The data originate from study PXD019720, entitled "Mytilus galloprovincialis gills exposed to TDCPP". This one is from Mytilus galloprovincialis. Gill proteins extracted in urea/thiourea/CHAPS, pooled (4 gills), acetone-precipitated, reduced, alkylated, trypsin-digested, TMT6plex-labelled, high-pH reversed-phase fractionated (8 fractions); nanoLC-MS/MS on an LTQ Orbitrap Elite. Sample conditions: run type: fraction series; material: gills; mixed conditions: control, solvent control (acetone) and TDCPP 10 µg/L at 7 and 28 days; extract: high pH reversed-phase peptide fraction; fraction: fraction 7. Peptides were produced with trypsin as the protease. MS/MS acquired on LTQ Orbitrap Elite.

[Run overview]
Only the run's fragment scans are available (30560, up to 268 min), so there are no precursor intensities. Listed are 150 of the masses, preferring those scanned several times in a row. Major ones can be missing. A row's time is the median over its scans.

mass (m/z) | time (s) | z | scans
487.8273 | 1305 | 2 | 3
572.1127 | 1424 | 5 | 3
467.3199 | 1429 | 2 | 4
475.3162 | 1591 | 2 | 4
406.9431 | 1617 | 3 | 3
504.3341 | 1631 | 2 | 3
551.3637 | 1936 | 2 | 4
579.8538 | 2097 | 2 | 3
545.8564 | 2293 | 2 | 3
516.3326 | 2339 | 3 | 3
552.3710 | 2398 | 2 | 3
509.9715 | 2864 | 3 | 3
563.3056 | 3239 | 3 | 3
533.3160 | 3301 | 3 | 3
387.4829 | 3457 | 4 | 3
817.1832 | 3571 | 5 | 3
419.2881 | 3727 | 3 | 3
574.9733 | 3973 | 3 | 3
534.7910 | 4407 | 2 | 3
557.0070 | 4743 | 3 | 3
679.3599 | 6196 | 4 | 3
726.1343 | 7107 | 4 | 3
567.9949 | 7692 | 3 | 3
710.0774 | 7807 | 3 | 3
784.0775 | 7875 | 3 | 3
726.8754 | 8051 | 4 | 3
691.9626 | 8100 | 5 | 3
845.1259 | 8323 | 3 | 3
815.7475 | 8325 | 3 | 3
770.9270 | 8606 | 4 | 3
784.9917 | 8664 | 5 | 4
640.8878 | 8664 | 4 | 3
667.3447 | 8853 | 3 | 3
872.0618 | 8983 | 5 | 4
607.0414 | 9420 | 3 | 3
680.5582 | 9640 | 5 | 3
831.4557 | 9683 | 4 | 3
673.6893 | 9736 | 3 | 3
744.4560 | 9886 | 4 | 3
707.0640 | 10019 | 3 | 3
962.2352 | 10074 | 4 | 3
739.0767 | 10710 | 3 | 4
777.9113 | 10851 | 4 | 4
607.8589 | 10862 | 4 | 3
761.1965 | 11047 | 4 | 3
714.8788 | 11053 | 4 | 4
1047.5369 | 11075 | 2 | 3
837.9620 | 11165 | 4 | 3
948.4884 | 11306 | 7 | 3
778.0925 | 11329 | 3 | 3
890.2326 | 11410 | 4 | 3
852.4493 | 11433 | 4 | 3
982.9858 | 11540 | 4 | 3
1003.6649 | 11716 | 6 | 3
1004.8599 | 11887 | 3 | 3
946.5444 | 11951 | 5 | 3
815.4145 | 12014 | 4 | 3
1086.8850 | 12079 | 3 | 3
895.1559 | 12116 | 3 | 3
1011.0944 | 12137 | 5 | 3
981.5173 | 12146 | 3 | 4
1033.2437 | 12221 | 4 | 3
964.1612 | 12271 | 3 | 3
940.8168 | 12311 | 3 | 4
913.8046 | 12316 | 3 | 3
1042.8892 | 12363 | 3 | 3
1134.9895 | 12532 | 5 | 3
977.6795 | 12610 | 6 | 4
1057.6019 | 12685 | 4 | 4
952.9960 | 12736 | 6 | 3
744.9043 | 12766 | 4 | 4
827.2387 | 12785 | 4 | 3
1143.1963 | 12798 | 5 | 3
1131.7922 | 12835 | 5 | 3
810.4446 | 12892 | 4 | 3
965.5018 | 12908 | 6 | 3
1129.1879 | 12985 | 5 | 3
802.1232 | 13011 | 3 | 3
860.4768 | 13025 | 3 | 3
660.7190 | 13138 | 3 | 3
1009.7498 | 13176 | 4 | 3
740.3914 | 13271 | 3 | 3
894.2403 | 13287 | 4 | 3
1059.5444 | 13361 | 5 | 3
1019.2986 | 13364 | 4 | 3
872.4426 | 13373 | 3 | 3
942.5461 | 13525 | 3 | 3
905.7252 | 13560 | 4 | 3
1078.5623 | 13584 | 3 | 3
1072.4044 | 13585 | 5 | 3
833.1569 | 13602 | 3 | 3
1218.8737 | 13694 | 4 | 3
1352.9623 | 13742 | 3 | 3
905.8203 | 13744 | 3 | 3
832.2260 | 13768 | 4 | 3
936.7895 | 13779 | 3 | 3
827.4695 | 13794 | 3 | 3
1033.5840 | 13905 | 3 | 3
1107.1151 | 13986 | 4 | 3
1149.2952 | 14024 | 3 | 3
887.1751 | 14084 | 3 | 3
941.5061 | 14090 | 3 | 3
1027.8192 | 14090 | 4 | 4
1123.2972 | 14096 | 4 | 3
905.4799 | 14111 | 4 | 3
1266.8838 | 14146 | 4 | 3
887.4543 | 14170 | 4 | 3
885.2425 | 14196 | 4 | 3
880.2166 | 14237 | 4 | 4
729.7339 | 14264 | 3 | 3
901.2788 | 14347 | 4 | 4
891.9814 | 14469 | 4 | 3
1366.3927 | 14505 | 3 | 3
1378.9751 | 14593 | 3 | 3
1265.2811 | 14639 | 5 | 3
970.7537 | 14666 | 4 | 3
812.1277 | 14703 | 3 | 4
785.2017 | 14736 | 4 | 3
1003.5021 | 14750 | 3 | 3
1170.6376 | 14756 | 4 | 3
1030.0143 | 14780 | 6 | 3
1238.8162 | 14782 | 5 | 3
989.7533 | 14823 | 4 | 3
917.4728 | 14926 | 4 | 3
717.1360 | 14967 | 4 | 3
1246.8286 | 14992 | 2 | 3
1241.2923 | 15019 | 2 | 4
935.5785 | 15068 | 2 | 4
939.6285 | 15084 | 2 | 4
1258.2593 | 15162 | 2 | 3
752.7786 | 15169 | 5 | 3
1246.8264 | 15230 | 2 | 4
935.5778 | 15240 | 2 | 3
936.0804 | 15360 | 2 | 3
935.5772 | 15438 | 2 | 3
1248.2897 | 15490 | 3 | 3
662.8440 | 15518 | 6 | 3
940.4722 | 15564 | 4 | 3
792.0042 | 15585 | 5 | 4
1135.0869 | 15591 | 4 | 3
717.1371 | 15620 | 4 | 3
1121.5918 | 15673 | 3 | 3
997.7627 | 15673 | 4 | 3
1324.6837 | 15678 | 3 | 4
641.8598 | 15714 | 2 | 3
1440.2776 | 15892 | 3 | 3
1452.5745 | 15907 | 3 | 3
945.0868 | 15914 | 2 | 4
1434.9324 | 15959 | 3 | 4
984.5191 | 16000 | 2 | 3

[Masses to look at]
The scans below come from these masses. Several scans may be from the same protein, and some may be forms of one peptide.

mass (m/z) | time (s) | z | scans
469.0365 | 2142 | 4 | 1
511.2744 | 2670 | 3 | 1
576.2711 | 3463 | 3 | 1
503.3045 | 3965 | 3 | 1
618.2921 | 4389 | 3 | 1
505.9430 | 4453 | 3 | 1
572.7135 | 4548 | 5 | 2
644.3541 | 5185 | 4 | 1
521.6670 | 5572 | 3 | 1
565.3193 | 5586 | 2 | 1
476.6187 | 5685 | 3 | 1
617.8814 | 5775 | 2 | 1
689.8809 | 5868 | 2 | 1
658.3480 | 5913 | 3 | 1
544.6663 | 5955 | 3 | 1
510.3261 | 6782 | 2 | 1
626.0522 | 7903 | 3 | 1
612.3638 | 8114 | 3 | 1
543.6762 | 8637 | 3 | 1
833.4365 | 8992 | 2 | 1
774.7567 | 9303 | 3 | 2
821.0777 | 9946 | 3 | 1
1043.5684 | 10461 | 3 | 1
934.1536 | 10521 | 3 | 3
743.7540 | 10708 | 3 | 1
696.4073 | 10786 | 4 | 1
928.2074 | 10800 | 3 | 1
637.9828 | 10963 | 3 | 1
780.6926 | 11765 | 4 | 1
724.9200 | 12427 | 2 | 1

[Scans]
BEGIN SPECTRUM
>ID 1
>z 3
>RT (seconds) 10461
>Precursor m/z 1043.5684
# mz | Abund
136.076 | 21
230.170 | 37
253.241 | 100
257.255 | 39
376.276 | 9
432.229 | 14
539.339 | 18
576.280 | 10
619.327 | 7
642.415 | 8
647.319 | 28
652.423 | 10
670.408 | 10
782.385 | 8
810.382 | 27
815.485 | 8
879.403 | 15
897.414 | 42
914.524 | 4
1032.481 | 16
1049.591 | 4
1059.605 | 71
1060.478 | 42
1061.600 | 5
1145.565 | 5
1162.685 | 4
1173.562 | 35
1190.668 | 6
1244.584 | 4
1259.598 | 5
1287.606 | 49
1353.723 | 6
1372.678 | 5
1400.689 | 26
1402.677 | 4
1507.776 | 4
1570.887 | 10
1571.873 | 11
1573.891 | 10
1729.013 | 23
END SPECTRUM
Likeliest peptide: (tmt)-SDGSAYSYINLPTNK(tmt)PFYLYK(tmt) [very high, 99%]
Source protein: Apextrin C-terminal domain-containing protein (MGAL_10B070013, A0A8B6EE30)
Fragment assignments:
- imm(Y), 136.076
- whole tag, 230.170
- y1, 376.276
- b2, 432.229
- y2, 539.339
- b4, 576.280
- a5, 619.327
- b5, 647.319
- y3, 652.423
- int(PTNK(tmt)), 670.408
- a6, 782.385
- b6, 810.382
- y4, 815.485
- b7-H2O, 879.403
- b7, 897.414
- int(PTNK(tmt)PF), 914.524
- a8, 1032.481
- y6, 1059.605
- b8, 1060.478
- a9, 1145.565
- b9, 1173.562
- b10, 1287.606
- b11, 1400.689
- y10, 1729.013

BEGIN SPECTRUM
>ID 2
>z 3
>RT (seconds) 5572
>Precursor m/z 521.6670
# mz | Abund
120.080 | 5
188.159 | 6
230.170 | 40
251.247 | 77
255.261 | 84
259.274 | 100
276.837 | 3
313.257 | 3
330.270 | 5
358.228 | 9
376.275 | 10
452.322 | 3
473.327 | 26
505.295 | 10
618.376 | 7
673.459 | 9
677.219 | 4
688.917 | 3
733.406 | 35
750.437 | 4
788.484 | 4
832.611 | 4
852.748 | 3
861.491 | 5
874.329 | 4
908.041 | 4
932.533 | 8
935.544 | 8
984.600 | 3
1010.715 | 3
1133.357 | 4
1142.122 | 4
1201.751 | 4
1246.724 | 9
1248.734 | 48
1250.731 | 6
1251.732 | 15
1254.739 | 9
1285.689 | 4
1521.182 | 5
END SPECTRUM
Likeliest peptide: (tmt)-GAFLDK(tmt)PK(tmt) [very high, 99%]
Source protein: Protein phosphatase 1B (MGAL_10B087211, A0A8B6FGQ8)
Fragment assignments:
- imm(F), 120.080
- whole tag, 230.170
- b2, 358.228
- y1, 376.275
- y2, 473.327
- b3, 505.295
- b4, 618.376
- b5, 733.406

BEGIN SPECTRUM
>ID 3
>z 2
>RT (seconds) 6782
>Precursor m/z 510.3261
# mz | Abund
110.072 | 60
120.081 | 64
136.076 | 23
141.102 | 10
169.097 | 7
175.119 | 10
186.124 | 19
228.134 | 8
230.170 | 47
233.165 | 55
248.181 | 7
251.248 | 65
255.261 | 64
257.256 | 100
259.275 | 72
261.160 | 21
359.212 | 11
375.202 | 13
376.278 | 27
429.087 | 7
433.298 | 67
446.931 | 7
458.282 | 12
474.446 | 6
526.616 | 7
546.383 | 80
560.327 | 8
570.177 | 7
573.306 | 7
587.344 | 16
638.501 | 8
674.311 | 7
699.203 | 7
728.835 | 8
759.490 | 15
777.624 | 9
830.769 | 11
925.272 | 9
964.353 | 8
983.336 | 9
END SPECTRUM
Likeliest peptide: FLNVIGK(tmt) [high, 95%]
Source protein: Metalloendopeptidase (MGAL_10B004152, A0A8B6E575)
Fragment assignments:
- imm(F), 120.081
- whole tag, 230.170
- a2, 233.165
- b2, 261.160
- b3, 375.202
- y1, 376.278
- y2, 433.298
- y3, 546.383
- b5, 587.344
- y5, 759.490

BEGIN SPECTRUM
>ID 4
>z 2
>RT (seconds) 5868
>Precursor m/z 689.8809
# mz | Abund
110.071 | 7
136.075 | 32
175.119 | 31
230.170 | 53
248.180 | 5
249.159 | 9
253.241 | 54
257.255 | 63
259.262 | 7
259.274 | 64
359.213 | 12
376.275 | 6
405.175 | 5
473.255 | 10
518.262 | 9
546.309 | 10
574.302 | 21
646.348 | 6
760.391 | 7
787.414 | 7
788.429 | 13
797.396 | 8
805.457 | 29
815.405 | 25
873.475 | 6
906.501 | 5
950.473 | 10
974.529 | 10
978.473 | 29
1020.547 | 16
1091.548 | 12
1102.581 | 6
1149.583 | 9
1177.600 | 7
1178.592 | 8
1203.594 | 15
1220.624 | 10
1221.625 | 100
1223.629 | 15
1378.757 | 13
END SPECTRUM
Likeliest peptide: (tmt)-ENTPGSYLIR [very high, 99%]
Source protein: Uncharacterized protein (MGAL_10B078685, A0A8B6CQW2)
Fragment assignments:
- imm(Y), 136.075
- y1, 175.119
- whole tag, 230.170
- b1, 359.213
- int(PGSY), 405.175
- b2, 473.255
- int(PGSYL), 518.262
- a3, 546.309
- b3, 574.302
- a6, 787.414
- y7-NH3, 788.429
- b6-H2O, 797.396
- y7, 805.457
- b6, 815.405
- y8, 906.501
- a7, 950.473
- b7, 978.473
- y9, 1020.547
- b8, 1091.548
- p, 1378.757

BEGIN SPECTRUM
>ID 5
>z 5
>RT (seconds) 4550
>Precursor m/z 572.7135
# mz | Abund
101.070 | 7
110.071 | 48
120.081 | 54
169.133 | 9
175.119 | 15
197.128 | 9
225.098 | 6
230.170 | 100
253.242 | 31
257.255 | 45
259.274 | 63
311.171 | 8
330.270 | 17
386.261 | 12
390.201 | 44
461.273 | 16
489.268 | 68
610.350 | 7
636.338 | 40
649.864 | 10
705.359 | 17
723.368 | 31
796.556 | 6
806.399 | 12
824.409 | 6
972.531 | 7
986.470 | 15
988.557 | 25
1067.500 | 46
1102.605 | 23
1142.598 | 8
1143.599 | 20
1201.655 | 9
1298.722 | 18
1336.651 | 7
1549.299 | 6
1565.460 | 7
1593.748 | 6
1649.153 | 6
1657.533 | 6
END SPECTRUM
Likeliest peptide: (tmt)-C(cam)VFSTQDHK(tmt)PVNPTEK(tmt)ER [very high, 99%]
Source protein: Protein phosphatase 1B (MGAL_10B087211, A0A8B6FGQ8)
Fragment assignments:
- imm(Q), 101.070
- imm(H), 110.071
- imm(F), 120.081
- int(PV-CO), 169.133
- y1, 175.119
- int(PV), 197.128
- whole tag, 230.170
- int(PVN), 311.171
- b1, 390.201
- a2, 461.273
- b2, 489.268
- int(DHK(tmt)), 610.350
- b3, 636.338
- y9^2+, 649.864
- b4-H2O, 705.359
- b4, 723.368
- b5-H2O, 806.399
- b5, 824.409
- y6, 988.557
- b7, 1067.500
- y7, 1102.605
- y8, 1201.655
- y9, 1298.722

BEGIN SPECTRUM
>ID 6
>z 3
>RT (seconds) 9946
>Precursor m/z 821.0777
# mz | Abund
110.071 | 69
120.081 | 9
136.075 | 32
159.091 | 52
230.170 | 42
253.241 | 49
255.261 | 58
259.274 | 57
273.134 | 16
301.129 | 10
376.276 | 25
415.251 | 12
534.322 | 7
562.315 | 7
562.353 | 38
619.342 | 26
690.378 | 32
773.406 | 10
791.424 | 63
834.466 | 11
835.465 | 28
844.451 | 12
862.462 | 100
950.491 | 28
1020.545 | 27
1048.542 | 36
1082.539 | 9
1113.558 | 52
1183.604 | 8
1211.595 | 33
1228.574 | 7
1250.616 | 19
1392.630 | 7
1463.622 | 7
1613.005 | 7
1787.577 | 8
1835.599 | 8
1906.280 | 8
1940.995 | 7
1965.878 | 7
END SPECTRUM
Likeliest peptide: (tmt)-ANFGATAWYHYDC(cam)IWK(tmt) [very high, 99%]
Source protein: PARP-type domain-containing protein (MGAL_10B084903, A0A8B6FDX7)
Fragment assignments:
- imm(H), 110.071
- imm(F), 120.081
- imm(Y), 136.075
- imm(W), 159.091
- whole tag, 230.170
- int(YH-CO), 273.134
- int(YH), 301.129
- y1, 376.276
- b2, 415.251
- a3, 534.322
- b3, 562.315
- y2, 562.353
- b4, 619.342
- b5, 690.378
- b6-H2O, 773.406
- b6, 791.424
- a7, 834.466
- y4, 835.465
- b7-H2O, 844.451
- b7, 862.462
- y5, 950.491
- a8, 1020.545
- b8, 1048.542
- y6, 1113.558
- a9, 1183.604
- b9, 1211.595
- y7, 1250.616

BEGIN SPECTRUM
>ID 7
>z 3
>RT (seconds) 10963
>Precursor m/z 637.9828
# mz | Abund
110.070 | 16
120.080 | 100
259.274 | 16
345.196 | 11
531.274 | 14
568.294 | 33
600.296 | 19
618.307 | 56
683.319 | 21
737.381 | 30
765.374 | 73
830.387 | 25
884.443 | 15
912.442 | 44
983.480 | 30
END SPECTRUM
Likeliest peptide: (tmt)-DWSFFAVFDGHAGAR [very high, 99%]
Source protein: Protein phosphatase 1B (MGAL_10B087211, A0A8B6FGQ8)
Fragment assignments:
- imm(H), 110.070
- imm(F), 120.080
- b1, 345.196
- b2, 531.274
- y6, 568.294
- b3-H2O, 600.296
- b3, 618.307
- y7, 683.319
- a4, 737.381
- b4, 765.374
- y8, 830.387
- a5, 884.443
- b5, 912.442
- b6, 983.480

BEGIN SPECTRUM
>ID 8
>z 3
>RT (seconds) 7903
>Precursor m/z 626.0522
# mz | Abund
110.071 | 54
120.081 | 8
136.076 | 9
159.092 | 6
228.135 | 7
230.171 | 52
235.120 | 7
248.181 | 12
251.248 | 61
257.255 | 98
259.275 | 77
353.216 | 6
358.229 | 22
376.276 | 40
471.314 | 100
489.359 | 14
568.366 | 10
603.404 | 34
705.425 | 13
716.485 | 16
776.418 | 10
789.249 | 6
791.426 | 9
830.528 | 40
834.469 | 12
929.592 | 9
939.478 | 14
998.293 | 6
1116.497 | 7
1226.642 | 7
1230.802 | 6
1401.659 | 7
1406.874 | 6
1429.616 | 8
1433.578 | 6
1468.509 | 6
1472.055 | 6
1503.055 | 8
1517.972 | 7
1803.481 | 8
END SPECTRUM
Likeliest peptide: (tmt)-QIPHELVNINLK(tmt) [very high, 99%]
Source protein: Glutathione S-transferase omega (MGAL_10B026657, A0A8B6HRA1)
Fragment assignments:
- imm(H), 110.071
- int(NI), 228.135
- whole tag, 230.171
- int(PH), 235.120
- b4^2+, 353.216
- b1, 358.229
- y1, 376.276
- b2, 471.314
- y2, 489.359
- b3, 568.366
- y3, 603.404
- b4, 705.425
- y4, 716.485
- y5, 830.528
- b5, 834.469
- y6, 929.592

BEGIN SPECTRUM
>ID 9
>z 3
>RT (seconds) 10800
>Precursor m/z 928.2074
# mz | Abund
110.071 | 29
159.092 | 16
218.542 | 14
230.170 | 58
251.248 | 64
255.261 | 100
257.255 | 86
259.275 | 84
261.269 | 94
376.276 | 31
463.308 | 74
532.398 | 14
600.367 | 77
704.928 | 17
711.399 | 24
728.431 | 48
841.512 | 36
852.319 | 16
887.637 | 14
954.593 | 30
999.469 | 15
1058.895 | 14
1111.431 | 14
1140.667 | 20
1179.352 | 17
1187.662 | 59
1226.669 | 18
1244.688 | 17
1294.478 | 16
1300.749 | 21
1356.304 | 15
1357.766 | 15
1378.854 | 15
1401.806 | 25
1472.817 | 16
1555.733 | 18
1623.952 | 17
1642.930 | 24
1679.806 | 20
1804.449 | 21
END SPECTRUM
Likeliest peptide: (tmt)-EK(tmt)ENIDITLQWLIQHSK(tmt) [very high, 99%]
Source protein: ADP-ribosylation factor-like protein 8 (MGAL_10B019111, A0A8B6CBV0)
Fragment assignments:
- imm(H), 110.071
- imm(W), 159.092
- whole tag, 230.170
- y1, 376.276
- y2, 463.308
- y3, 600.367
- y4-NH3, 711.399
- y4, 728.431
- y5, 841.512
- y6, 954.593
- y7, 1140.667
- b6, 1187.662
- b7, 1300.749
- b8, 1401.806
- b10, 1642.930

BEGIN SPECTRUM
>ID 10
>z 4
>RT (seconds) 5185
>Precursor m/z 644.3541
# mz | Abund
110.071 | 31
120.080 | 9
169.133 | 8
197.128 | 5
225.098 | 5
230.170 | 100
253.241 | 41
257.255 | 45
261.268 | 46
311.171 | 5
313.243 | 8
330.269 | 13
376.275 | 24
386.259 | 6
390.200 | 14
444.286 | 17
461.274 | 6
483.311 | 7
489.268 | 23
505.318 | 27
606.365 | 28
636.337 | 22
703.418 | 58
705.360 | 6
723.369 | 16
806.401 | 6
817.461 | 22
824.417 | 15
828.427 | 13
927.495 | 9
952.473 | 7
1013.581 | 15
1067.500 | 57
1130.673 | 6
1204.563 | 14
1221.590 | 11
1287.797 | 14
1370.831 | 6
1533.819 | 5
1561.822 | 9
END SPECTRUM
Compared with scan 5, this peptide measures about 285.14 Da lighter. The peaks in common include that scan's b1, b2, b3, b4, b5 and b7. Shifted by that mass: scan 5's y6 to 703.418 (y4 here), y7 to 817.461 (y5 here), y9 to 1013.581 (y7 here).
Likeliest peptide: (tmt)-C(cam)VFSTQDHK(tmt)PVNPTEK(tmt) [very high, 99%]
Source protein: Protein phosphatase 1B (MGAL_10B087211, A0A8B6FGQ8)
Fragment assignments:
- imm(H), 110.071
- imm(F), 120.080
- int(PV-CO), 169.133
- int(PV), 197.128
- whole tag, 230.170
- int(PVN), 311.171
- y1, 376.275
- b1, 390.200
- a2, 461.274
- b2, 489.268
- y2, 505.318
- y3, 606.365
- b3, 636.337
- y4, 703.418
- b4-H2O, 705.360
- b4, 723.369
- b5-H2O, 806.401
- y5, 817.461
- b5, 824.417
- b12-H2O^2+, 927.495
- b6, 952.473
- y7, 1013.581
- b7, 1067.500
- b8, 1204.563
- y8, 1370.831
- a9, 1533.819
- b9, 1561.822

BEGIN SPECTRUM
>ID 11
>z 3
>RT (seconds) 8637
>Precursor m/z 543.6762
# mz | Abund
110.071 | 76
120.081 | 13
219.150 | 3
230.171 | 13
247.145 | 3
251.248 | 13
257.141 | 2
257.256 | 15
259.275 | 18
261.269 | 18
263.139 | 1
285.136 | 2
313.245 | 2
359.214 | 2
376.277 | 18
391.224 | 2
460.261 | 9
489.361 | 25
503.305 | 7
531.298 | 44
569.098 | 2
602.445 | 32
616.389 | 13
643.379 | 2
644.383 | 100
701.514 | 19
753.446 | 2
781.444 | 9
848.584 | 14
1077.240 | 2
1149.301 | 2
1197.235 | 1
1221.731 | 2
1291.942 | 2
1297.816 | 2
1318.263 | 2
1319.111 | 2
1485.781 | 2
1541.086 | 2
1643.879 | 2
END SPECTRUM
Likeliest peptide: (tmt)-ETALHFVLLK(tmt) [very high, 99%]
Source protein: THO complex subunit 5 (MGAL_10B066275, A0A8B6GG23)
Fragment assignments:
- imm(H), 110.071
- imm(F), 120.081
- int(FV-CO), 219.150
- whole tag, 230.171
- int(FV), 247.145
- int(HF-CO), 257.141
- int(HF), 285.136
- b1, 359.214
- y1, 376.277
- b5^2+, 391.224
- b2, 460.261
- y2, 489.361
- a3, 503.305
- b3, 531.298
- y3, 602.445
- a4, 616.389
- b4, 644.383
- y4, 701.514
- a5, 753.446
- b5, 781.444
- y5, 848.584

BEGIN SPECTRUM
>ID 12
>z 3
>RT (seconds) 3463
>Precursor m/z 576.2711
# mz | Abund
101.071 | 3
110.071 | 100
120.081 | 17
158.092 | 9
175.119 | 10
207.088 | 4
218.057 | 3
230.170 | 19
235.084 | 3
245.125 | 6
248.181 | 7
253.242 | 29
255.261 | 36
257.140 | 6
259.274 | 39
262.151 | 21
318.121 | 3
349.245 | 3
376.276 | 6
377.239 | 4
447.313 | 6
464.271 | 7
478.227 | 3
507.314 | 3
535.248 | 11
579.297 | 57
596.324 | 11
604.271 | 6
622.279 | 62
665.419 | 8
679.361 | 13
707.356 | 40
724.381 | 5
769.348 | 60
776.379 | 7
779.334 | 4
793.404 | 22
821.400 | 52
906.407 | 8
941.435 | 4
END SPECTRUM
Likeliest peptide: (tmt)-FSDQNHFSGSESR [very high, 99%]
Source protein: MACPF domain-containing protein (MGAL_10B031320, A0A8B6CM93)
Fragment assignments:
- imm(Q), 101.071
- imm(H), 110.071
- imm(F), 120.081
- y1-NH3, 158.092
- y1, 175.119
- whole tag, 230.170
- y2-NH3, 245.125
- y2, 262.151
- a1, 349.245
- b1, 377.239
- b2, 464.271
- y4, 478.227
- y5, 535.248
- b3, 579.297
- y6-H2O, 604.271
- y6, 622.279
- a4, 679.361
- b4, 707.356
- y7, 769.348
- a5, 793.404
- b5, 821.400
- y8, 906.407
- b6-NH3, 941.435

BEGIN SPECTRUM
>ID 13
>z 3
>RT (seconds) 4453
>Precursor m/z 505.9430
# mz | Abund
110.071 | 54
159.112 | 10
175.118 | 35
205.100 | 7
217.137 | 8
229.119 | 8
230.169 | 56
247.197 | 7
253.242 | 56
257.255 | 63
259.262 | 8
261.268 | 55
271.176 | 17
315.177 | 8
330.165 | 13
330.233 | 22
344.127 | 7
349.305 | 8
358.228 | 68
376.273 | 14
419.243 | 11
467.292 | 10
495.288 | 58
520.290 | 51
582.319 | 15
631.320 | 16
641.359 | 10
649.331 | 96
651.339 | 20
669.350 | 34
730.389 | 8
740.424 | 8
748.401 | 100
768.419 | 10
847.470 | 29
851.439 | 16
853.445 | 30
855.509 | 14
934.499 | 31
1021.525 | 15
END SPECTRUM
Likeliest peptide: (tmt)-QHSSVVETMLR [very high, 99%]
Source protein: DUF19 domain-containing protein (MGAL_10B086064, A0A8B6DBC4)
Fragment assignments:
- imm(H), 110.071
- y1, 175.118
- int(VE), 229.119
- whole tag, 230.169
- y2-NH3, 271.176
- int(VET), 330.165
- a1, 330.233
- b1, 358.228
- y3, 419.243
- a2, 467.292
- b2, 495.288
- y4, 520.290
- b3, 582.319
- y5-H2O, 631.320
- a4, 641.359
- y5, 649.331
- b4-H2O, 651.339
- b4, 669.350
- y6-H2O, 730.389
- a5, 740.424
- y6, 748.401
- b5, 768.419
- y7, 847.470
- y8, 934.499
- y9, 1021.525

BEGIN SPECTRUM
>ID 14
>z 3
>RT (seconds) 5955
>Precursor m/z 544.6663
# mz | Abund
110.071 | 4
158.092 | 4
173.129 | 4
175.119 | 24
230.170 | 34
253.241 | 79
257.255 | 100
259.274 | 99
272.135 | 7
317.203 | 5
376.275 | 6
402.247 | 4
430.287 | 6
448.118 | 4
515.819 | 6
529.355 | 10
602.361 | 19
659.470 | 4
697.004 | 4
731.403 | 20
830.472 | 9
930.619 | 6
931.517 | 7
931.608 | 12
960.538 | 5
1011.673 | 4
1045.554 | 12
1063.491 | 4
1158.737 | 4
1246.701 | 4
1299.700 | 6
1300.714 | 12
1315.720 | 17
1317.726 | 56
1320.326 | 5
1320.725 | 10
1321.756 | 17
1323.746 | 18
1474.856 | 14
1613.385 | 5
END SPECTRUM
Likeliest peptide: (tmt)-K(tmt)NTVESILNR [very high, 99%]
Source protein: Protein phosphatase 1B (MGAL_10B087211, A0A8B6FGQ8)
Fragment assignments:
- y1-NH3, 158.092
- y1, 175.119
- whole tag, 230.170
- y2-NH3, 272.135
- y3, 402.247
- b5^2+, 515.819
- y5, 602.361
- y6, 731.403
- y7, 830.472
- y8, 931.517
- y9, 1045.554

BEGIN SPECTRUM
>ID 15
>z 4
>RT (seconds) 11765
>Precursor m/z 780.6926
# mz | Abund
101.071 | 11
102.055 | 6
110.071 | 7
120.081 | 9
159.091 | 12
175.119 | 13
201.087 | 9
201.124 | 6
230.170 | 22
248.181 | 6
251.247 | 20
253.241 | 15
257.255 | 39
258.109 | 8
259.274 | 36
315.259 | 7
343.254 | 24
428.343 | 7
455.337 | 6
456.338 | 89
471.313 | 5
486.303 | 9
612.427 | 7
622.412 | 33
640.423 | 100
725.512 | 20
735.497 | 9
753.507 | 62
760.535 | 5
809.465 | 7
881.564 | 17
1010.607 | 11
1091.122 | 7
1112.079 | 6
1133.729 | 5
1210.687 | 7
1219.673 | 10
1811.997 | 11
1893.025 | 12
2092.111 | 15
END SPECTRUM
Likeliest peptide: (tmt)-LIPSLQEAEVLEEWTGLRPSRPTIR [high, 90%]
Source protein: D-amino-acid oxidase (MGAL_10B010432, A0A8B6CHT6)
Fragment assignments:
- imm(Q), 101.071
- imm(E), 102.055
- imm(W), 159.091
- y1, 175.119
- int(EA), 201.087
- int(SL), 201.124
- whole tag, 230.170
- int(QE), 258.109
- a1, 315.259
- b1, 343.254
- a2, 428.343
- b2, 456.338
- y4, 486.303
- a4, 612.427
- b4-H2O, 622.412
- b4, 640.423
- a5, 725.512
- b5-H2O, 735.497
- b5, 753.507
- y7-NH3, 809.465
- b6, 881.564
- b7, 1010.607
- b9, 1210.687
- y16-NH3, 1893.025
- y18-H2O, 2092.111

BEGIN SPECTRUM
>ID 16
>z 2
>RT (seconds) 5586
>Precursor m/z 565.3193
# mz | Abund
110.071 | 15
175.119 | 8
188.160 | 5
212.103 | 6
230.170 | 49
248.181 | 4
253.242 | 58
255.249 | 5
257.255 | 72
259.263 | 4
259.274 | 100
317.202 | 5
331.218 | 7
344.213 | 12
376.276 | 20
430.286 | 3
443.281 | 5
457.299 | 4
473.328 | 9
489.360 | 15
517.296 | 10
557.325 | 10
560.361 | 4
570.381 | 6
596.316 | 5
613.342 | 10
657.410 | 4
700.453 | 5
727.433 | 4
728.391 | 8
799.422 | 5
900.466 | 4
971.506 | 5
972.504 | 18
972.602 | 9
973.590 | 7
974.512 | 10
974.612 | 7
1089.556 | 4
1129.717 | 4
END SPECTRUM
Likeliest peptide: (tmt)-TWPNINR [low, 55%]
Source protein: Metabotropic glutamate receptor 6/7/8 (MGAL_10B050095, A0A8B6C0J2), if the peptide is right
Fragment assignments:
- y1, 175.119
- whole tag, 230.170
- b1, 331.218
- b2, 517.296
- y5-NH3, 596.316
- y5, 613.342
- b4, 728.391
- y6, 799.422

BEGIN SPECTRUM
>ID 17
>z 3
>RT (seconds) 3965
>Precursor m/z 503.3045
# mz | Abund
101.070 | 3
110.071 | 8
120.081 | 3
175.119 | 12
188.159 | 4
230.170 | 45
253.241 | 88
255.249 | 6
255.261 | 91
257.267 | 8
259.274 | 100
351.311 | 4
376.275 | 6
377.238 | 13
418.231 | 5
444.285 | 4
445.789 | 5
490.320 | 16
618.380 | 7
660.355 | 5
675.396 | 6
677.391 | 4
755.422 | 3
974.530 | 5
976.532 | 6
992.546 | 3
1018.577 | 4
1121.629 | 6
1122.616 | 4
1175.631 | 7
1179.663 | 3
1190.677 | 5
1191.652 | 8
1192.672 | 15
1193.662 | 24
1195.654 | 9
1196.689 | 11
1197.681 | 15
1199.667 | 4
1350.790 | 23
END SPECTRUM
Likeliest peptide: (tmt)-FIQTQEK(tmt)R [high, 90%]
Source protein: Phosphatidylinositol transfer protein N-terminal domain-containing protein (MGAL_10B017931, A0A8B6HP84)
Fragment assignments:
- imm(Q), 101.070
- imm(F), 120.081
- y1, 175.119
- whole tag, 230.170
- b1, 377.238
- b2, 490.320
- b3, 618.380
- b6, 976.532
- y6, 1018.577

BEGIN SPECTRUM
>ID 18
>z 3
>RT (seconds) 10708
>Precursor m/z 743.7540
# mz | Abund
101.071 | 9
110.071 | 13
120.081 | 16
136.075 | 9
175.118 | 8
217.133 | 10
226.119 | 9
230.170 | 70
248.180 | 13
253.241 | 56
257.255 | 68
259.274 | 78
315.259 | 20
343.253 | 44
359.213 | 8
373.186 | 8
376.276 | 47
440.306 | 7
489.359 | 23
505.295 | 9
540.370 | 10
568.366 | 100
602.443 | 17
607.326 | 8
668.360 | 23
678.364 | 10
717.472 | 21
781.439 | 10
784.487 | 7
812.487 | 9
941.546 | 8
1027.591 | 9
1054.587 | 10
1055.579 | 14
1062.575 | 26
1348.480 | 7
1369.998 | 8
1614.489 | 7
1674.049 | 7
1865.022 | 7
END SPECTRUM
Likeliest peptide: (tmt)-IPQPFQNIGC(cam)QDLLK(tmt) [very high, 99%]
Source protein: SH3-domain binding protein 2 (MGAL_10B007738, A0A8B6DLQ6)
Fragment assignments:
- imm(Q), 101.071
- imm(F), 120.081
- int(PQ), 226.119
- whole tag, 230.170
- a1, 315.259
- b1, 343.253
- int(QPF), 373.186
- y1, 376.276
- b2, 440.306
- y2, 489.359
- a3, 540.370
- b3, 568.366
- y3, 602.443
- y4, 717.472
- a5, 784.487
- b5, 812.487
- b7, 1054.587
- y7, 1062.575

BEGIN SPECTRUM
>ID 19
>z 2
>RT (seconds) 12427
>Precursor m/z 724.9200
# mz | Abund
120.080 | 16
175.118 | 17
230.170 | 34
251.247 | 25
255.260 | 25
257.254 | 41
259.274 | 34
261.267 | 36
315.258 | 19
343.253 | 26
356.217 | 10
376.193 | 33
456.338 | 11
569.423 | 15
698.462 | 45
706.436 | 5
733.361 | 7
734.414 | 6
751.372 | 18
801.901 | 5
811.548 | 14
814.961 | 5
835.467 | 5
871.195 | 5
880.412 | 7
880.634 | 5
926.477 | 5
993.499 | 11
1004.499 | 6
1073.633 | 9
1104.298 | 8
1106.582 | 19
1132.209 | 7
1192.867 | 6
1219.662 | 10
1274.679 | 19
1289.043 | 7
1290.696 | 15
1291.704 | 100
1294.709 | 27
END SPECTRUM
Likeliest peptide: (tmt)-LLLELFDSNR [very high, 99%]
Source protein: E3 ubiquitin-protein ligase (MGAL_10B043255, A0A8B6CWC4)
Fragment assignments:
- imm(F), 120.080
- y1, 175.118
- whole tag, 230.170
- a1, 315.258
- b1, 343.253
- int(LLE), 356.217
- y3, 376.193
- b2, 456.338
- b3, 569.423
- b4, 698.462
- y6-H2O, 733.361
- y6, 751.372
- b5, 811.548
- y7, 880.412
- y8, 993.499
- b7, 1073.633
- y9, 1106.582

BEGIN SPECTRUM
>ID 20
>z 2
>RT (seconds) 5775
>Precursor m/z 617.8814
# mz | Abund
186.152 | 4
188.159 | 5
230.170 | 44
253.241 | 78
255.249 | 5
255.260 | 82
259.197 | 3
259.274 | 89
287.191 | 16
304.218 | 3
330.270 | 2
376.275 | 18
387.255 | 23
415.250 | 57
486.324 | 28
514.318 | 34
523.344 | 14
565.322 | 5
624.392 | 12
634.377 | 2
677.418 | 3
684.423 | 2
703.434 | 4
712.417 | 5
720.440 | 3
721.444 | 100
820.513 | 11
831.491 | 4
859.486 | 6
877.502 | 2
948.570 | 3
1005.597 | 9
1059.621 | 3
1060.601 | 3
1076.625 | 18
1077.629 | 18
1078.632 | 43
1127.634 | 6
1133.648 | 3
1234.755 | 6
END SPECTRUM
Likeliest peptide: (tmt)-GQVPTFK(tmt) [very high, 99%]
Source protein: Glutathione S-transferase (MGAL_10B042875, A0A8B6BF20)
Fragment assignments:
- whole tag, 230.170
- a1, 259.197
- b1, 287.191
- y1, 376.275
- a2, 387.255
- b2, 415.250
- a3, 486.324
- b3, 514.318
- y2, 523.344
- y3, 624.392
- a5, 684.423
- y4-H2O, 703.434
- b5, 712.417
- y4, 721.444
- y5, 820.513
- a6, 831.491
- b6, 859.486
- y6, 948.570
- p, 1234.755

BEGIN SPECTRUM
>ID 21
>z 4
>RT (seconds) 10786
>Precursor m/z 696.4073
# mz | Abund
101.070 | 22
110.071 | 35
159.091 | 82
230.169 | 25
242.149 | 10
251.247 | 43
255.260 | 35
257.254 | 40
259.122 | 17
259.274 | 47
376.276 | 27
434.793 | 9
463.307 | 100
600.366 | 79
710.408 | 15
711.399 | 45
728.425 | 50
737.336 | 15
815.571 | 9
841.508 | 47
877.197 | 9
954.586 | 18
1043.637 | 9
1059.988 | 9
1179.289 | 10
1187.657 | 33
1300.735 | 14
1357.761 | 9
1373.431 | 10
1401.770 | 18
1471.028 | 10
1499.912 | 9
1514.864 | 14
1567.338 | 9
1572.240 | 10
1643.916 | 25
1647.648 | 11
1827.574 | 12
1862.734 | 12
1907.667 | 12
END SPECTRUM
The same neutral mass as scan 9, in a different charge state and at about the same time. Shared peaks include that scan's b6, b7, y1, y2, y3, y4, y5 and y6.
Likeliest peptide: (tmt)-EK(tmt)ENIDITLQWLIQHSK(tmt) [very high, 99%]
Source protein: ADP-ribosylation factor-like protein 8 (MGAL_10B019111, A0A8B6CBV0)
Fragment assignments:
- imm(Q), 101.070
- imm(H), 110.071
- imm(W), 159.091
- whole tag, 230.169
- int(LQ), 242.149
- y1, 376.276
- y2, 463.307
- y3, 600.366
- y4-H2O, 710.408
- y4-NH3, 711.399
- y4, 728.425
- y5, 841.508
- y6, 954.586
- b6, 1187.657
- b7, 1300.735
- b9, 1514.864

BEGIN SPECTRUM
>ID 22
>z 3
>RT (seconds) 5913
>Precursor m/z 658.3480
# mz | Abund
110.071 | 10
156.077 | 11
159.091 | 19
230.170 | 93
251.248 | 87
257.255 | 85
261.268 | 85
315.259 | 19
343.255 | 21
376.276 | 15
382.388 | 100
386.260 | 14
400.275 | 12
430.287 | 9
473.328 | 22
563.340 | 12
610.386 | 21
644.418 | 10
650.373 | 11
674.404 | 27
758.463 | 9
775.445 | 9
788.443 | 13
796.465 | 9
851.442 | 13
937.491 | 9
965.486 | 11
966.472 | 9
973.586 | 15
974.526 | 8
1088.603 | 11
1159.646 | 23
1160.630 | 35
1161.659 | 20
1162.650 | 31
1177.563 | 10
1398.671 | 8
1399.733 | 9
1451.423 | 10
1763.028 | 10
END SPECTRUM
Likeliest peptide: (tmt)-GIYSSGGNPDWPK(tmt)H [high, 90%]
Source protein: Uncharacterized protein (MGAL_10B024637, A0A8B6FQZ3)
Fragment assignments:
- imm(H), 110.071
- y1, 156.077
- imm(W), 159.091
- whole tag, 230.170
- b2, 400.275
- b3, 563.340
- y3, 610.386
- b4, 650.373
- y4, 796.465
- b7, 851.442
- a8, 937.491
- b8, 965.486
- b10, 1177.563

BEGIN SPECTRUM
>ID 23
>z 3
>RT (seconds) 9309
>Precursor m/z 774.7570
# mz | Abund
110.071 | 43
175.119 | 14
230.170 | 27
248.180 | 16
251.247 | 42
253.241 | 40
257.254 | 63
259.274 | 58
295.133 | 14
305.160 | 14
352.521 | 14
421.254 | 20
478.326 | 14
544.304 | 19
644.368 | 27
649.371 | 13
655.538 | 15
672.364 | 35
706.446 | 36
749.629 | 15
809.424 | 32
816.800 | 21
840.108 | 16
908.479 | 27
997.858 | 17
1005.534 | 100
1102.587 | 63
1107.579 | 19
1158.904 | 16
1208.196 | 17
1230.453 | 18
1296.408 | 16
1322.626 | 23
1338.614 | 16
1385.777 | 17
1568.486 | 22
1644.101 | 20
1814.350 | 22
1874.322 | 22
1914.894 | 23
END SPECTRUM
Likeliest peptide: (tmt)-WQQHQGLLPPGTTIDVFR [very high, 99%]
Source protein: WD40 repeat-containing protein SMU1 (MGAL_10B051320, A0A8B6H1G0)
Fragment assignments:
- imm(H), 110.071
- y1, 175.119
- whole tag, 230.170
- y2-NH3, 305.160
- y3, 421.254
- b2, 544.304
- a3, 644.368
- y5, 649.371
- b3, 672.364
- b4, 809.424
- y8, 908.479
- y9, 1005.534
- y10, 1102.587
- b7, 1107.579
- y13, 1385.777

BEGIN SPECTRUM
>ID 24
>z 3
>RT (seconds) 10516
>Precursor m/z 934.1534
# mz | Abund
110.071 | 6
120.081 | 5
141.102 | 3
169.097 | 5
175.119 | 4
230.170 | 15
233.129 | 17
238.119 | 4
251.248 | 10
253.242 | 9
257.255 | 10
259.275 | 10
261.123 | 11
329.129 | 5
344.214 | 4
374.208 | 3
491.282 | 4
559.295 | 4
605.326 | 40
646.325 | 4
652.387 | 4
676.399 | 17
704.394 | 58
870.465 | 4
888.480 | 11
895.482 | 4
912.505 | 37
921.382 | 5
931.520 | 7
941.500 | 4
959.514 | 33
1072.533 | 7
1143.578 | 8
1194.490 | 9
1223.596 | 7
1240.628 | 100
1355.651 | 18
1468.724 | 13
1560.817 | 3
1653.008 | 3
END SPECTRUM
Likeliest peptide: (tmt)-NFNVPSAPYILDPAC(cam)PYHNLIR [very high, 99%]
Source protein: 2'-5'-oligoadenylate synthetase 1 domain-containing protein (MGAL_10B081065, A0A8B6D4F3)
Fragment assignments:
- imm(H), 110.071
- imm(F), 120.081
- int(AP-CO), 141.102
- int(AP), 169.097
- y1, 175.119
- whole tag, 230.170
- int(PY-CO), 233.129
- int(PY), 261.123
- int(PAC(cam)), 329.129
- b1, 344.214
- int(PYI), 374.208
- b2, 491.282
- b3, 605.326
- y5, 652.387
- a4, 676.399
- b4, 704.394
- b6-H2O, 870.465
- b6, 888.480
- y7-NH3, 895.482
- y7, 912.505
- a7, 931.520
- b7-H2O, 941.500
- b7, 959.514
- y8, 1072.533
- y9, 1143.578
- y10-NH3, 1223.596
- y10, 1240.628
- y11, 1355.651
- y12, 1468.724
- b12, 1560.817

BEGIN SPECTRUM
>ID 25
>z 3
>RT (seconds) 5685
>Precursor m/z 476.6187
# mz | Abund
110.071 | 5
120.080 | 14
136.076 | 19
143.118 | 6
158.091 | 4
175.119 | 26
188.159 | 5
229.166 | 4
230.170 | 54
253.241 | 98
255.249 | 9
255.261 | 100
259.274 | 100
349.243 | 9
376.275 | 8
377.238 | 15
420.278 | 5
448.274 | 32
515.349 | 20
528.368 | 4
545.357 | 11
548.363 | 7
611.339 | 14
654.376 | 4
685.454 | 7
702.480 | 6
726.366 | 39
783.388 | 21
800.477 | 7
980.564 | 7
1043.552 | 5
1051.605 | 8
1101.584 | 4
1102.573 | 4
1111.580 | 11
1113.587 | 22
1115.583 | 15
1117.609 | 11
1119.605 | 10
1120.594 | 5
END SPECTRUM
Likeliest peptide: (tmt)-FAYDGLK(tmt)R [very high, 99%]
Source protein: NADH-ubiquinone oxidoreductase 75 kDa subunit, mitochondrial (MGAL_10B061494, A0A8B6H6W6)
Fragment assignments:
- imm(F), 120.080
- imm(Y), 136.076
- y1-NH3, 158.091
- y1, 175.119
- whole tag, 230.170
- a1, 349.243
- b1, 377.238
- a2, 420.278
- b2, 448.274
- y2-NH3, 515.349
- int(GLK(tmt)), 528.368
- b3, 611.339
- y4-NH3, 685.454
- y4, 702.480
- b4, 726.366
- b5, 783.388
- y5-NH3, 800.477
- y6, 980.564
- y7, 1051.605

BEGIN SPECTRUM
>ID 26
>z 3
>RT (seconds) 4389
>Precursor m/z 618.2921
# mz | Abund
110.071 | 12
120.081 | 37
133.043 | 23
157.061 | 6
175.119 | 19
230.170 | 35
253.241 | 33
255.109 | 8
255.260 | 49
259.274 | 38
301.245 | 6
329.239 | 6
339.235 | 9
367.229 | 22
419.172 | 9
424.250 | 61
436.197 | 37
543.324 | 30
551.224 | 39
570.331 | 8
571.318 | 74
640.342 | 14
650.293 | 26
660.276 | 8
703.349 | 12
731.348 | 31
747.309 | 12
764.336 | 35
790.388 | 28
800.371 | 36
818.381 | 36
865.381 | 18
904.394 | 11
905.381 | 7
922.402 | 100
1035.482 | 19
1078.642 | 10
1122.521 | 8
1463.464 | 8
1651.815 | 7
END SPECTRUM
Likeliest peptide: (tmt)-HGFC(cam)SLGTNVDC(cam)TR [very high, 99%]
Source protein: Acetyl-CoA hydrolase (MGAL_10B032800, A0A8B6EXG2)
Fragment assignments:
- imm(H), 110.071
- imm(F), 120.081
- imm(C(cam)), 133.043
- y1, 175.119
- whole tag, 230.170
- a1, 339.235
- b1, 367.229
- y3-NH3, 419.172
- b2, 424.250
- y3, 436.197
- a3, 543.324
- y4, 551.224
- b3, 571.318
- y5, 650.293
- a4, 703.349
- b4, 731.348
- y6-NH3, 747.309
- y6, 764.336
- a5, 790.388
- b5-H2O, 800.371
- b5, 818.381
- y7, 865.381
- y8-H2O, 904.394
- y8-NH3, 905.381
- y8, 922.402
- y9, 1035.482
- y10, 1122.521

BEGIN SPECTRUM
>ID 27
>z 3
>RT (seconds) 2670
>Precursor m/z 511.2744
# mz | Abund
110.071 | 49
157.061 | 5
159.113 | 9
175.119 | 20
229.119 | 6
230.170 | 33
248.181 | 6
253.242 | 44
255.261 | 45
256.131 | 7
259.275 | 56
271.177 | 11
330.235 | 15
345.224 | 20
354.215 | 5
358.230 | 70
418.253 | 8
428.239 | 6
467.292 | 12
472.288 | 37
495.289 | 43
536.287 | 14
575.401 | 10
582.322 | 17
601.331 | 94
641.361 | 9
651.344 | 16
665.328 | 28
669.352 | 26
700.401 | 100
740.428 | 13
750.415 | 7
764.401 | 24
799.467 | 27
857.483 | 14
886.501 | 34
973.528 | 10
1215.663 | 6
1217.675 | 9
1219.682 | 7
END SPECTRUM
Against scan 13, the neutral mass is about 15.99 Da heavier. The peaks in common include scan 13's b1, b2, b3, b4 and y1. Shifted by that mass: scan 13's y4 to 536.287, y5 to 665.328, y6 to 764.401.
Likeliest peptide: (tmt)-QHSSVVETM(ox)LR [very high, 99%]
Source protein: DUF19 domain-containing protein (MGAL_10B086064, A0A8B6DBC4)
Fragment assignments:
- imm(H), 110.071
- y1, 175.119
- whole tag, 230.170
- y2-NH3, 271.177
- a1, 330.235
- b1, 358.230
- a2, 467.292
- y4-CH4SO, 472.288
- b2, 495.289
- y4, 536.287
- b3, 582.322
- y5-CH4SO, 601.331
- a4, 641.361
- b4-H2O, 651.344
- y5, 665.328
- b4, 669.352
- y6-CH4SO, 700.401
- b5-H2O, 750.415
- y6, 764.401
- y7-CH4SO, 799.467
- y8-CH4SO, 886.501
- y9-CH4SO, 973.528

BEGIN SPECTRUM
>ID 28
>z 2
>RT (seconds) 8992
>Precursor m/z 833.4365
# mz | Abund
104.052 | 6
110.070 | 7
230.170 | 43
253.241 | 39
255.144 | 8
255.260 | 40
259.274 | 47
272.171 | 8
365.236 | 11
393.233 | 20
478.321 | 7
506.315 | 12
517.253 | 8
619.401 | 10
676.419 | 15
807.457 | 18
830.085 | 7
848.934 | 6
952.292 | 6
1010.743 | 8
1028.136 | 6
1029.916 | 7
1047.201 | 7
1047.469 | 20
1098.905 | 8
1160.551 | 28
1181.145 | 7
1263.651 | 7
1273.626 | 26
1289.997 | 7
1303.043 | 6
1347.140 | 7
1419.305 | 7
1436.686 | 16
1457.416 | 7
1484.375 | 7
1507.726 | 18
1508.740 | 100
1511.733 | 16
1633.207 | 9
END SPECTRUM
Likeliest peptide: (tmt)-YIIGMVNENMPR [very high, 99%]
Source protein: Acetyl-CoA hydrolase (MGAL_10B032800, A0A8B6EXG2)
Fragment assignments:
- imm(M), 104.052
- whole tag, 230.170
- y2-NH3, 255.144
- y2, 272.171
- a1, 365.236
- b1, 393.233
- a2, 478.321
- b2, 506.315
- y4, 517.253
- b3, 619.401
- b4, 676.419
- b5, 807.457
- y9, 1047.469
- y10, 1160.551
- b9, 1263.651
- y11, 1273.626

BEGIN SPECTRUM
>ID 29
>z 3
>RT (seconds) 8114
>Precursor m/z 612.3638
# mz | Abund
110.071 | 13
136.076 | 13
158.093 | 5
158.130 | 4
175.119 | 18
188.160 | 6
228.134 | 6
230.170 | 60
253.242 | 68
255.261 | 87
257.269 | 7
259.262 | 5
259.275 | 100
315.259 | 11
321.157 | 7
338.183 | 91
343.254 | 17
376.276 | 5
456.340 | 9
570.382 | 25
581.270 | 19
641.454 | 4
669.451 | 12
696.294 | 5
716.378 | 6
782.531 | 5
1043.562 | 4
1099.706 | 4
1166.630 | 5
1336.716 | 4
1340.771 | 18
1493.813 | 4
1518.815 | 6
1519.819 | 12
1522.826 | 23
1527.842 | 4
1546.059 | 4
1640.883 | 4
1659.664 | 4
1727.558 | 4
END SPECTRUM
Likeliest peptide: (tmt)-ILNVLK(tmt)DQDYR [very high, 99%]
Source protein: 2'-5'-oligoadenylate synthetase 1 domain-containing protein (MGAL_10B081065, A0A8B6D4F3)
Fragment assignments:
- imm(Y), 136.076
- y1-NH3, 158.093
- y1, 175.119
- whole tag, 230.170
- a1, 315.259
- y2-NH3, 321.157
- y2, 338.183
- b1, 343.254
- b2, 456.340
- b3, 570.382
- y4, 581.270
- a4, 641.454
- b4, 669.451
- y5, 696.294
- int(K(tmt)DQD), 716.378
- b5, 782.531
- y7, 1166.630

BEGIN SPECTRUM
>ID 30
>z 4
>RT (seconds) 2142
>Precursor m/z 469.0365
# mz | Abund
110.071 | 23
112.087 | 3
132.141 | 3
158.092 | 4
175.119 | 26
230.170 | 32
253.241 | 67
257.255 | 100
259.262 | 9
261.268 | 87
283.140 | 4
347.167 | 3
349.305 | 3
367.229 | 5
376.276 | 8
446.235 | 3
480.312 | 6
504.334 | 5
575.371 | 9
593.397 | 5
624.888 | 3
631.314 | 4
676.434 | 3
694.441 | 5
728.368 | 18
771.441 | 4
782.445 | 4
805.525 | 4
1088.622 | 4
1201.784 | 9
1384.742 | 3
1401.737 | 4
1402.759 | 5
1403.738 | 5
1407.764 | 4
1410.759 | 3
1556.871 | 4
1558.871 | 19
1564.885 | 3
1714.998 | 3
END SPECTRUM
Likeliest peptide: (tmt)-GK(tmt)SGK(tmt)PGQVGDR [high, 90%]
Source protein: Collagen, type V/XI/XXIV/XXVII, alpha (MGAL_10B040765, A0A8B6G747)
Fragment assignments:
- imm(R-NH3), 112.087
- y1-NH3, 158.092
- y1, 175.119
- whole tag, 230.170
- y3, 347.167
- y4, 446.235
- y6, 631.314
- y7, 728.368

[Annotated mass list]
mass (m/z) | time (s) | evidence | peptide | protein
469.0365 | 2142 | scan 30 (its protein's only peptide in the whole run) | (tmt)-GK(tmt)SGK(tmt)PGQVGDR | Collagen, type V/XI/XXIV/XXVII, alpha (A0A8B6G747) (rests on one peptide)
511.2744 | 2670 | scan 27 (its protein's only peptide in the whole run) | (tmt)-QHSSVVETM(ox)LR | DUF19 domain-containing protein (A0A8B6DBC4) (rests on one peptide)
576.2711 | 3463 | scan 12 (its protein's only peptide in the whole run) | (tmt)-FSDQNHFSGSESR | MACPF domain-containing protein (A0A8B6CM93) (rests on one peptide)
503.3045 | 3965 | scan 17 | (tmt)-FIQTQEK(tmt)R | Phosphatidylinositol transfer protein N-terminal domain-containing protein (A0A8B6HP84)
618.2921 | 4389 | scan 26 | (tmt)-HGFC(cam)SLGTNVDC(cam)TR | Acetyl-CoA hydrolase (A0A8B6EXG2)
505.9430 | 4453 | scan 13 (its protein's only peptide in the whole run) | (tmt)-QHSSVVETMLR | DUF19 domain-containing protein (A0A8B6DBC4) (rests on one peptide)
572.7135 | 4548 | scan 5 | (tmt)-C(cam)VFSTQDHK(tmt)PVNPTEK(tmt)ER | Protein phosphatase 1B (A0A8B6FGQ8)
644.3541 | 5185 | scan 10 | (tmt)-C(cam)VFSTQDHK(tmt)PVNPTEK(tmt) | Protein phosphatase 1B (A0A8B6FGQ8)
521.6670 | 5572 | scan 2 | (tmt)-GAFLDK(tmt)PK(tmt) | Protein phosphatase 1B (A0A8B6FGQ8)
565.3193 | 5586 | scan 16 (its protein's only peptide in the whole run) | (tmt)-TWPNINR (uncertain) | Metabotropic glutamate receptor 6/7/8 (A0A8B6C0J2), if the peptide is right (rests on one peptide)
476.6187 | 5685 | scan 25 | (tmt)-FAYDGLK(tmt)R | NADH-ubiquinone oxidoreductase 75 kDa subunit, mitochondrial (A0A8B6H6W6)
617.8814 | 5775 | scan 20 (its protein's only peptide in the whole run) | (tmt)-GQVPTFK(tmt) | Glutathione S-transferase (A0A8B6BF20) (rests on one peptide)
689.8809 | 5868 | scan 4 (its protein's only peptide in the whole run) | (tmt)-ENTPGSYLIR | Uncharacterized protein (A0A8B6CQW2) (rests on one peptide)
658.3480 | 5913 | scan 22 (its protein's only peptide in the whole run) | (tmt)-GIYSSGGNPDWPK(tmt)H | Uncharacterized protein (A0A8B6FQZ3) (rests on one peptide)
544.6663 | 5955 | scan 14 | (tmt)-K(tmt)NTVESILNR | Protein phosphatase 1B (A0A8B6FGQ8)
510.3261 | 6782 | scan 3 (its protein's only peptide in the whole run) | FLNVIGK(tmt) | Metalloendopeptidase (A0A8B6E575) (rests on one peptide)
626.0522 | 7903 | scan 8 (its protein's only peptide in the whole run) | (tmt)-QIPHELVNINLK(tmt) | Glutathione S-transferase omega (A0A8B6HRA1) (rests on one peptide)
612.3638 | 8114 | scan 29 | (tmt)-ILNVLK(tmt)DQDYR | 2'-5'-oligoadenylate synthetase 1 domain-containing protein (A0A8B6D4F3)
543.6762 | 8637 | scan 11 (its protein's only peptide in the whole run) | (tmt)-ETALHFVLLK(tmt) | THO complex subunit 5 (A0A8B6GG23) (rests on one peptide)
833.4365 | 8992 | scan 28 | (tmt)-YIIGMVNENMPR | Acetyl-CoA hydrolase (A0A8B6EXG2)
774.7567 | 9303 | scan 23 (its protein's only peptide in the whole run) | (tmt)-WQQHQGLLPPGTTIDVFR | WD40 repeat-containing protein SMU1 (A0A8B6H1G0) (rests on one peptide)
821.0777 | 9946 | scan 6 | (tmt)-ANFGATAWYHYDC(cam)IWK(tmt) | PARP-type domain-containing protein (A0A8B6FDX7)
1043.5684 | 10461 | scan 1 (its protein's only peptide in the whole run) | (tmt)-SDGSAYSYINLPTNK(tmt)PFYLYK(tmt) | Apextrin C-terminal domain-containing protein (A0A8B6EE30) (rests on one peptide)
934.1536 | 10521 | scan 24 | (tmt)-NFNVPSAPYILDPAC(cam)PYHNLIR | 2'-5'-oligoadenylate synthetase 1 domain-containing protein (A0A8B6D4F3)
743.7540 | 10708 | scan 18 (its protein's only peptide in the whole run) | (tmt)-IPQPFQNIGC(cam)QDLLK(tmt) | SH3-domain binding protein 2 (A0A8B6DLQ6) (rests on one peptide)
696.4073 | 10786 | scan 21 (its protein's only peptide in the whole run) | (tmt)-EK(tmt)ENIDITLQWLIQHSK(tmt) | ADP-ribosylation factor-like protein 8 (A0A8B6CBV0) (rests on one peptide)
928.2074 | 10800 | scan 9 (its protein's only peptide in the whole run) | (tmt)-EK(tmt)ENIDITLQWLIQHSK(tmt) | ADP-ribosylation factor-like protein 8 (A0A8B6CBV0) (rests on one peptide)
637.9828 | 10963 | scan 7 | (tmt)-DWSFFAVFDGHAGAR | Protein phosphatase 1B (A0A8B6FGQ8)
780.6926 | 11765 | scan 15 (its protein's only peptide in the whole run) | (tmt)-LIPSLQEAEVLEEWTGLRPSRPTIR | D-amino-acid oxidase (A0A8B6CHT6) (rests on one peptide)
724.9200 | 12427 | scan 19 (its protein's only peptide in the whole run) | (tmt)-LLLELFDSNR | E3 ubiquitin-protein ligase (A0A8B6CWC4) (rests on one peptide)

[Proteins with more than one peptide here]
- Scans 2, 5, 7, 10 and 14: 5 peptides of Protein phosphatase 1B (MGAL_10B087211, A0A8B6FGQ8). These scans cover residues 2-9, 52-66, 164-181 and 361-370 of its 397 residues.
- Scans 24 and 29: 2 peptides of 2'-5'-oligoadenylate synthetase 1 domain-containing protein (MGAL_10B081065, A0A8B6D4F3). These scans cover residues 277-298 and 318-328 of its 334 residues.
- Scans 26 and 28: 2 peptides of Acetyl-CoA hydrolase (MGAL_10B032800, A0A8B6EXG2). These scans cover residues 928-941 and 949-960 of its 1239 residues.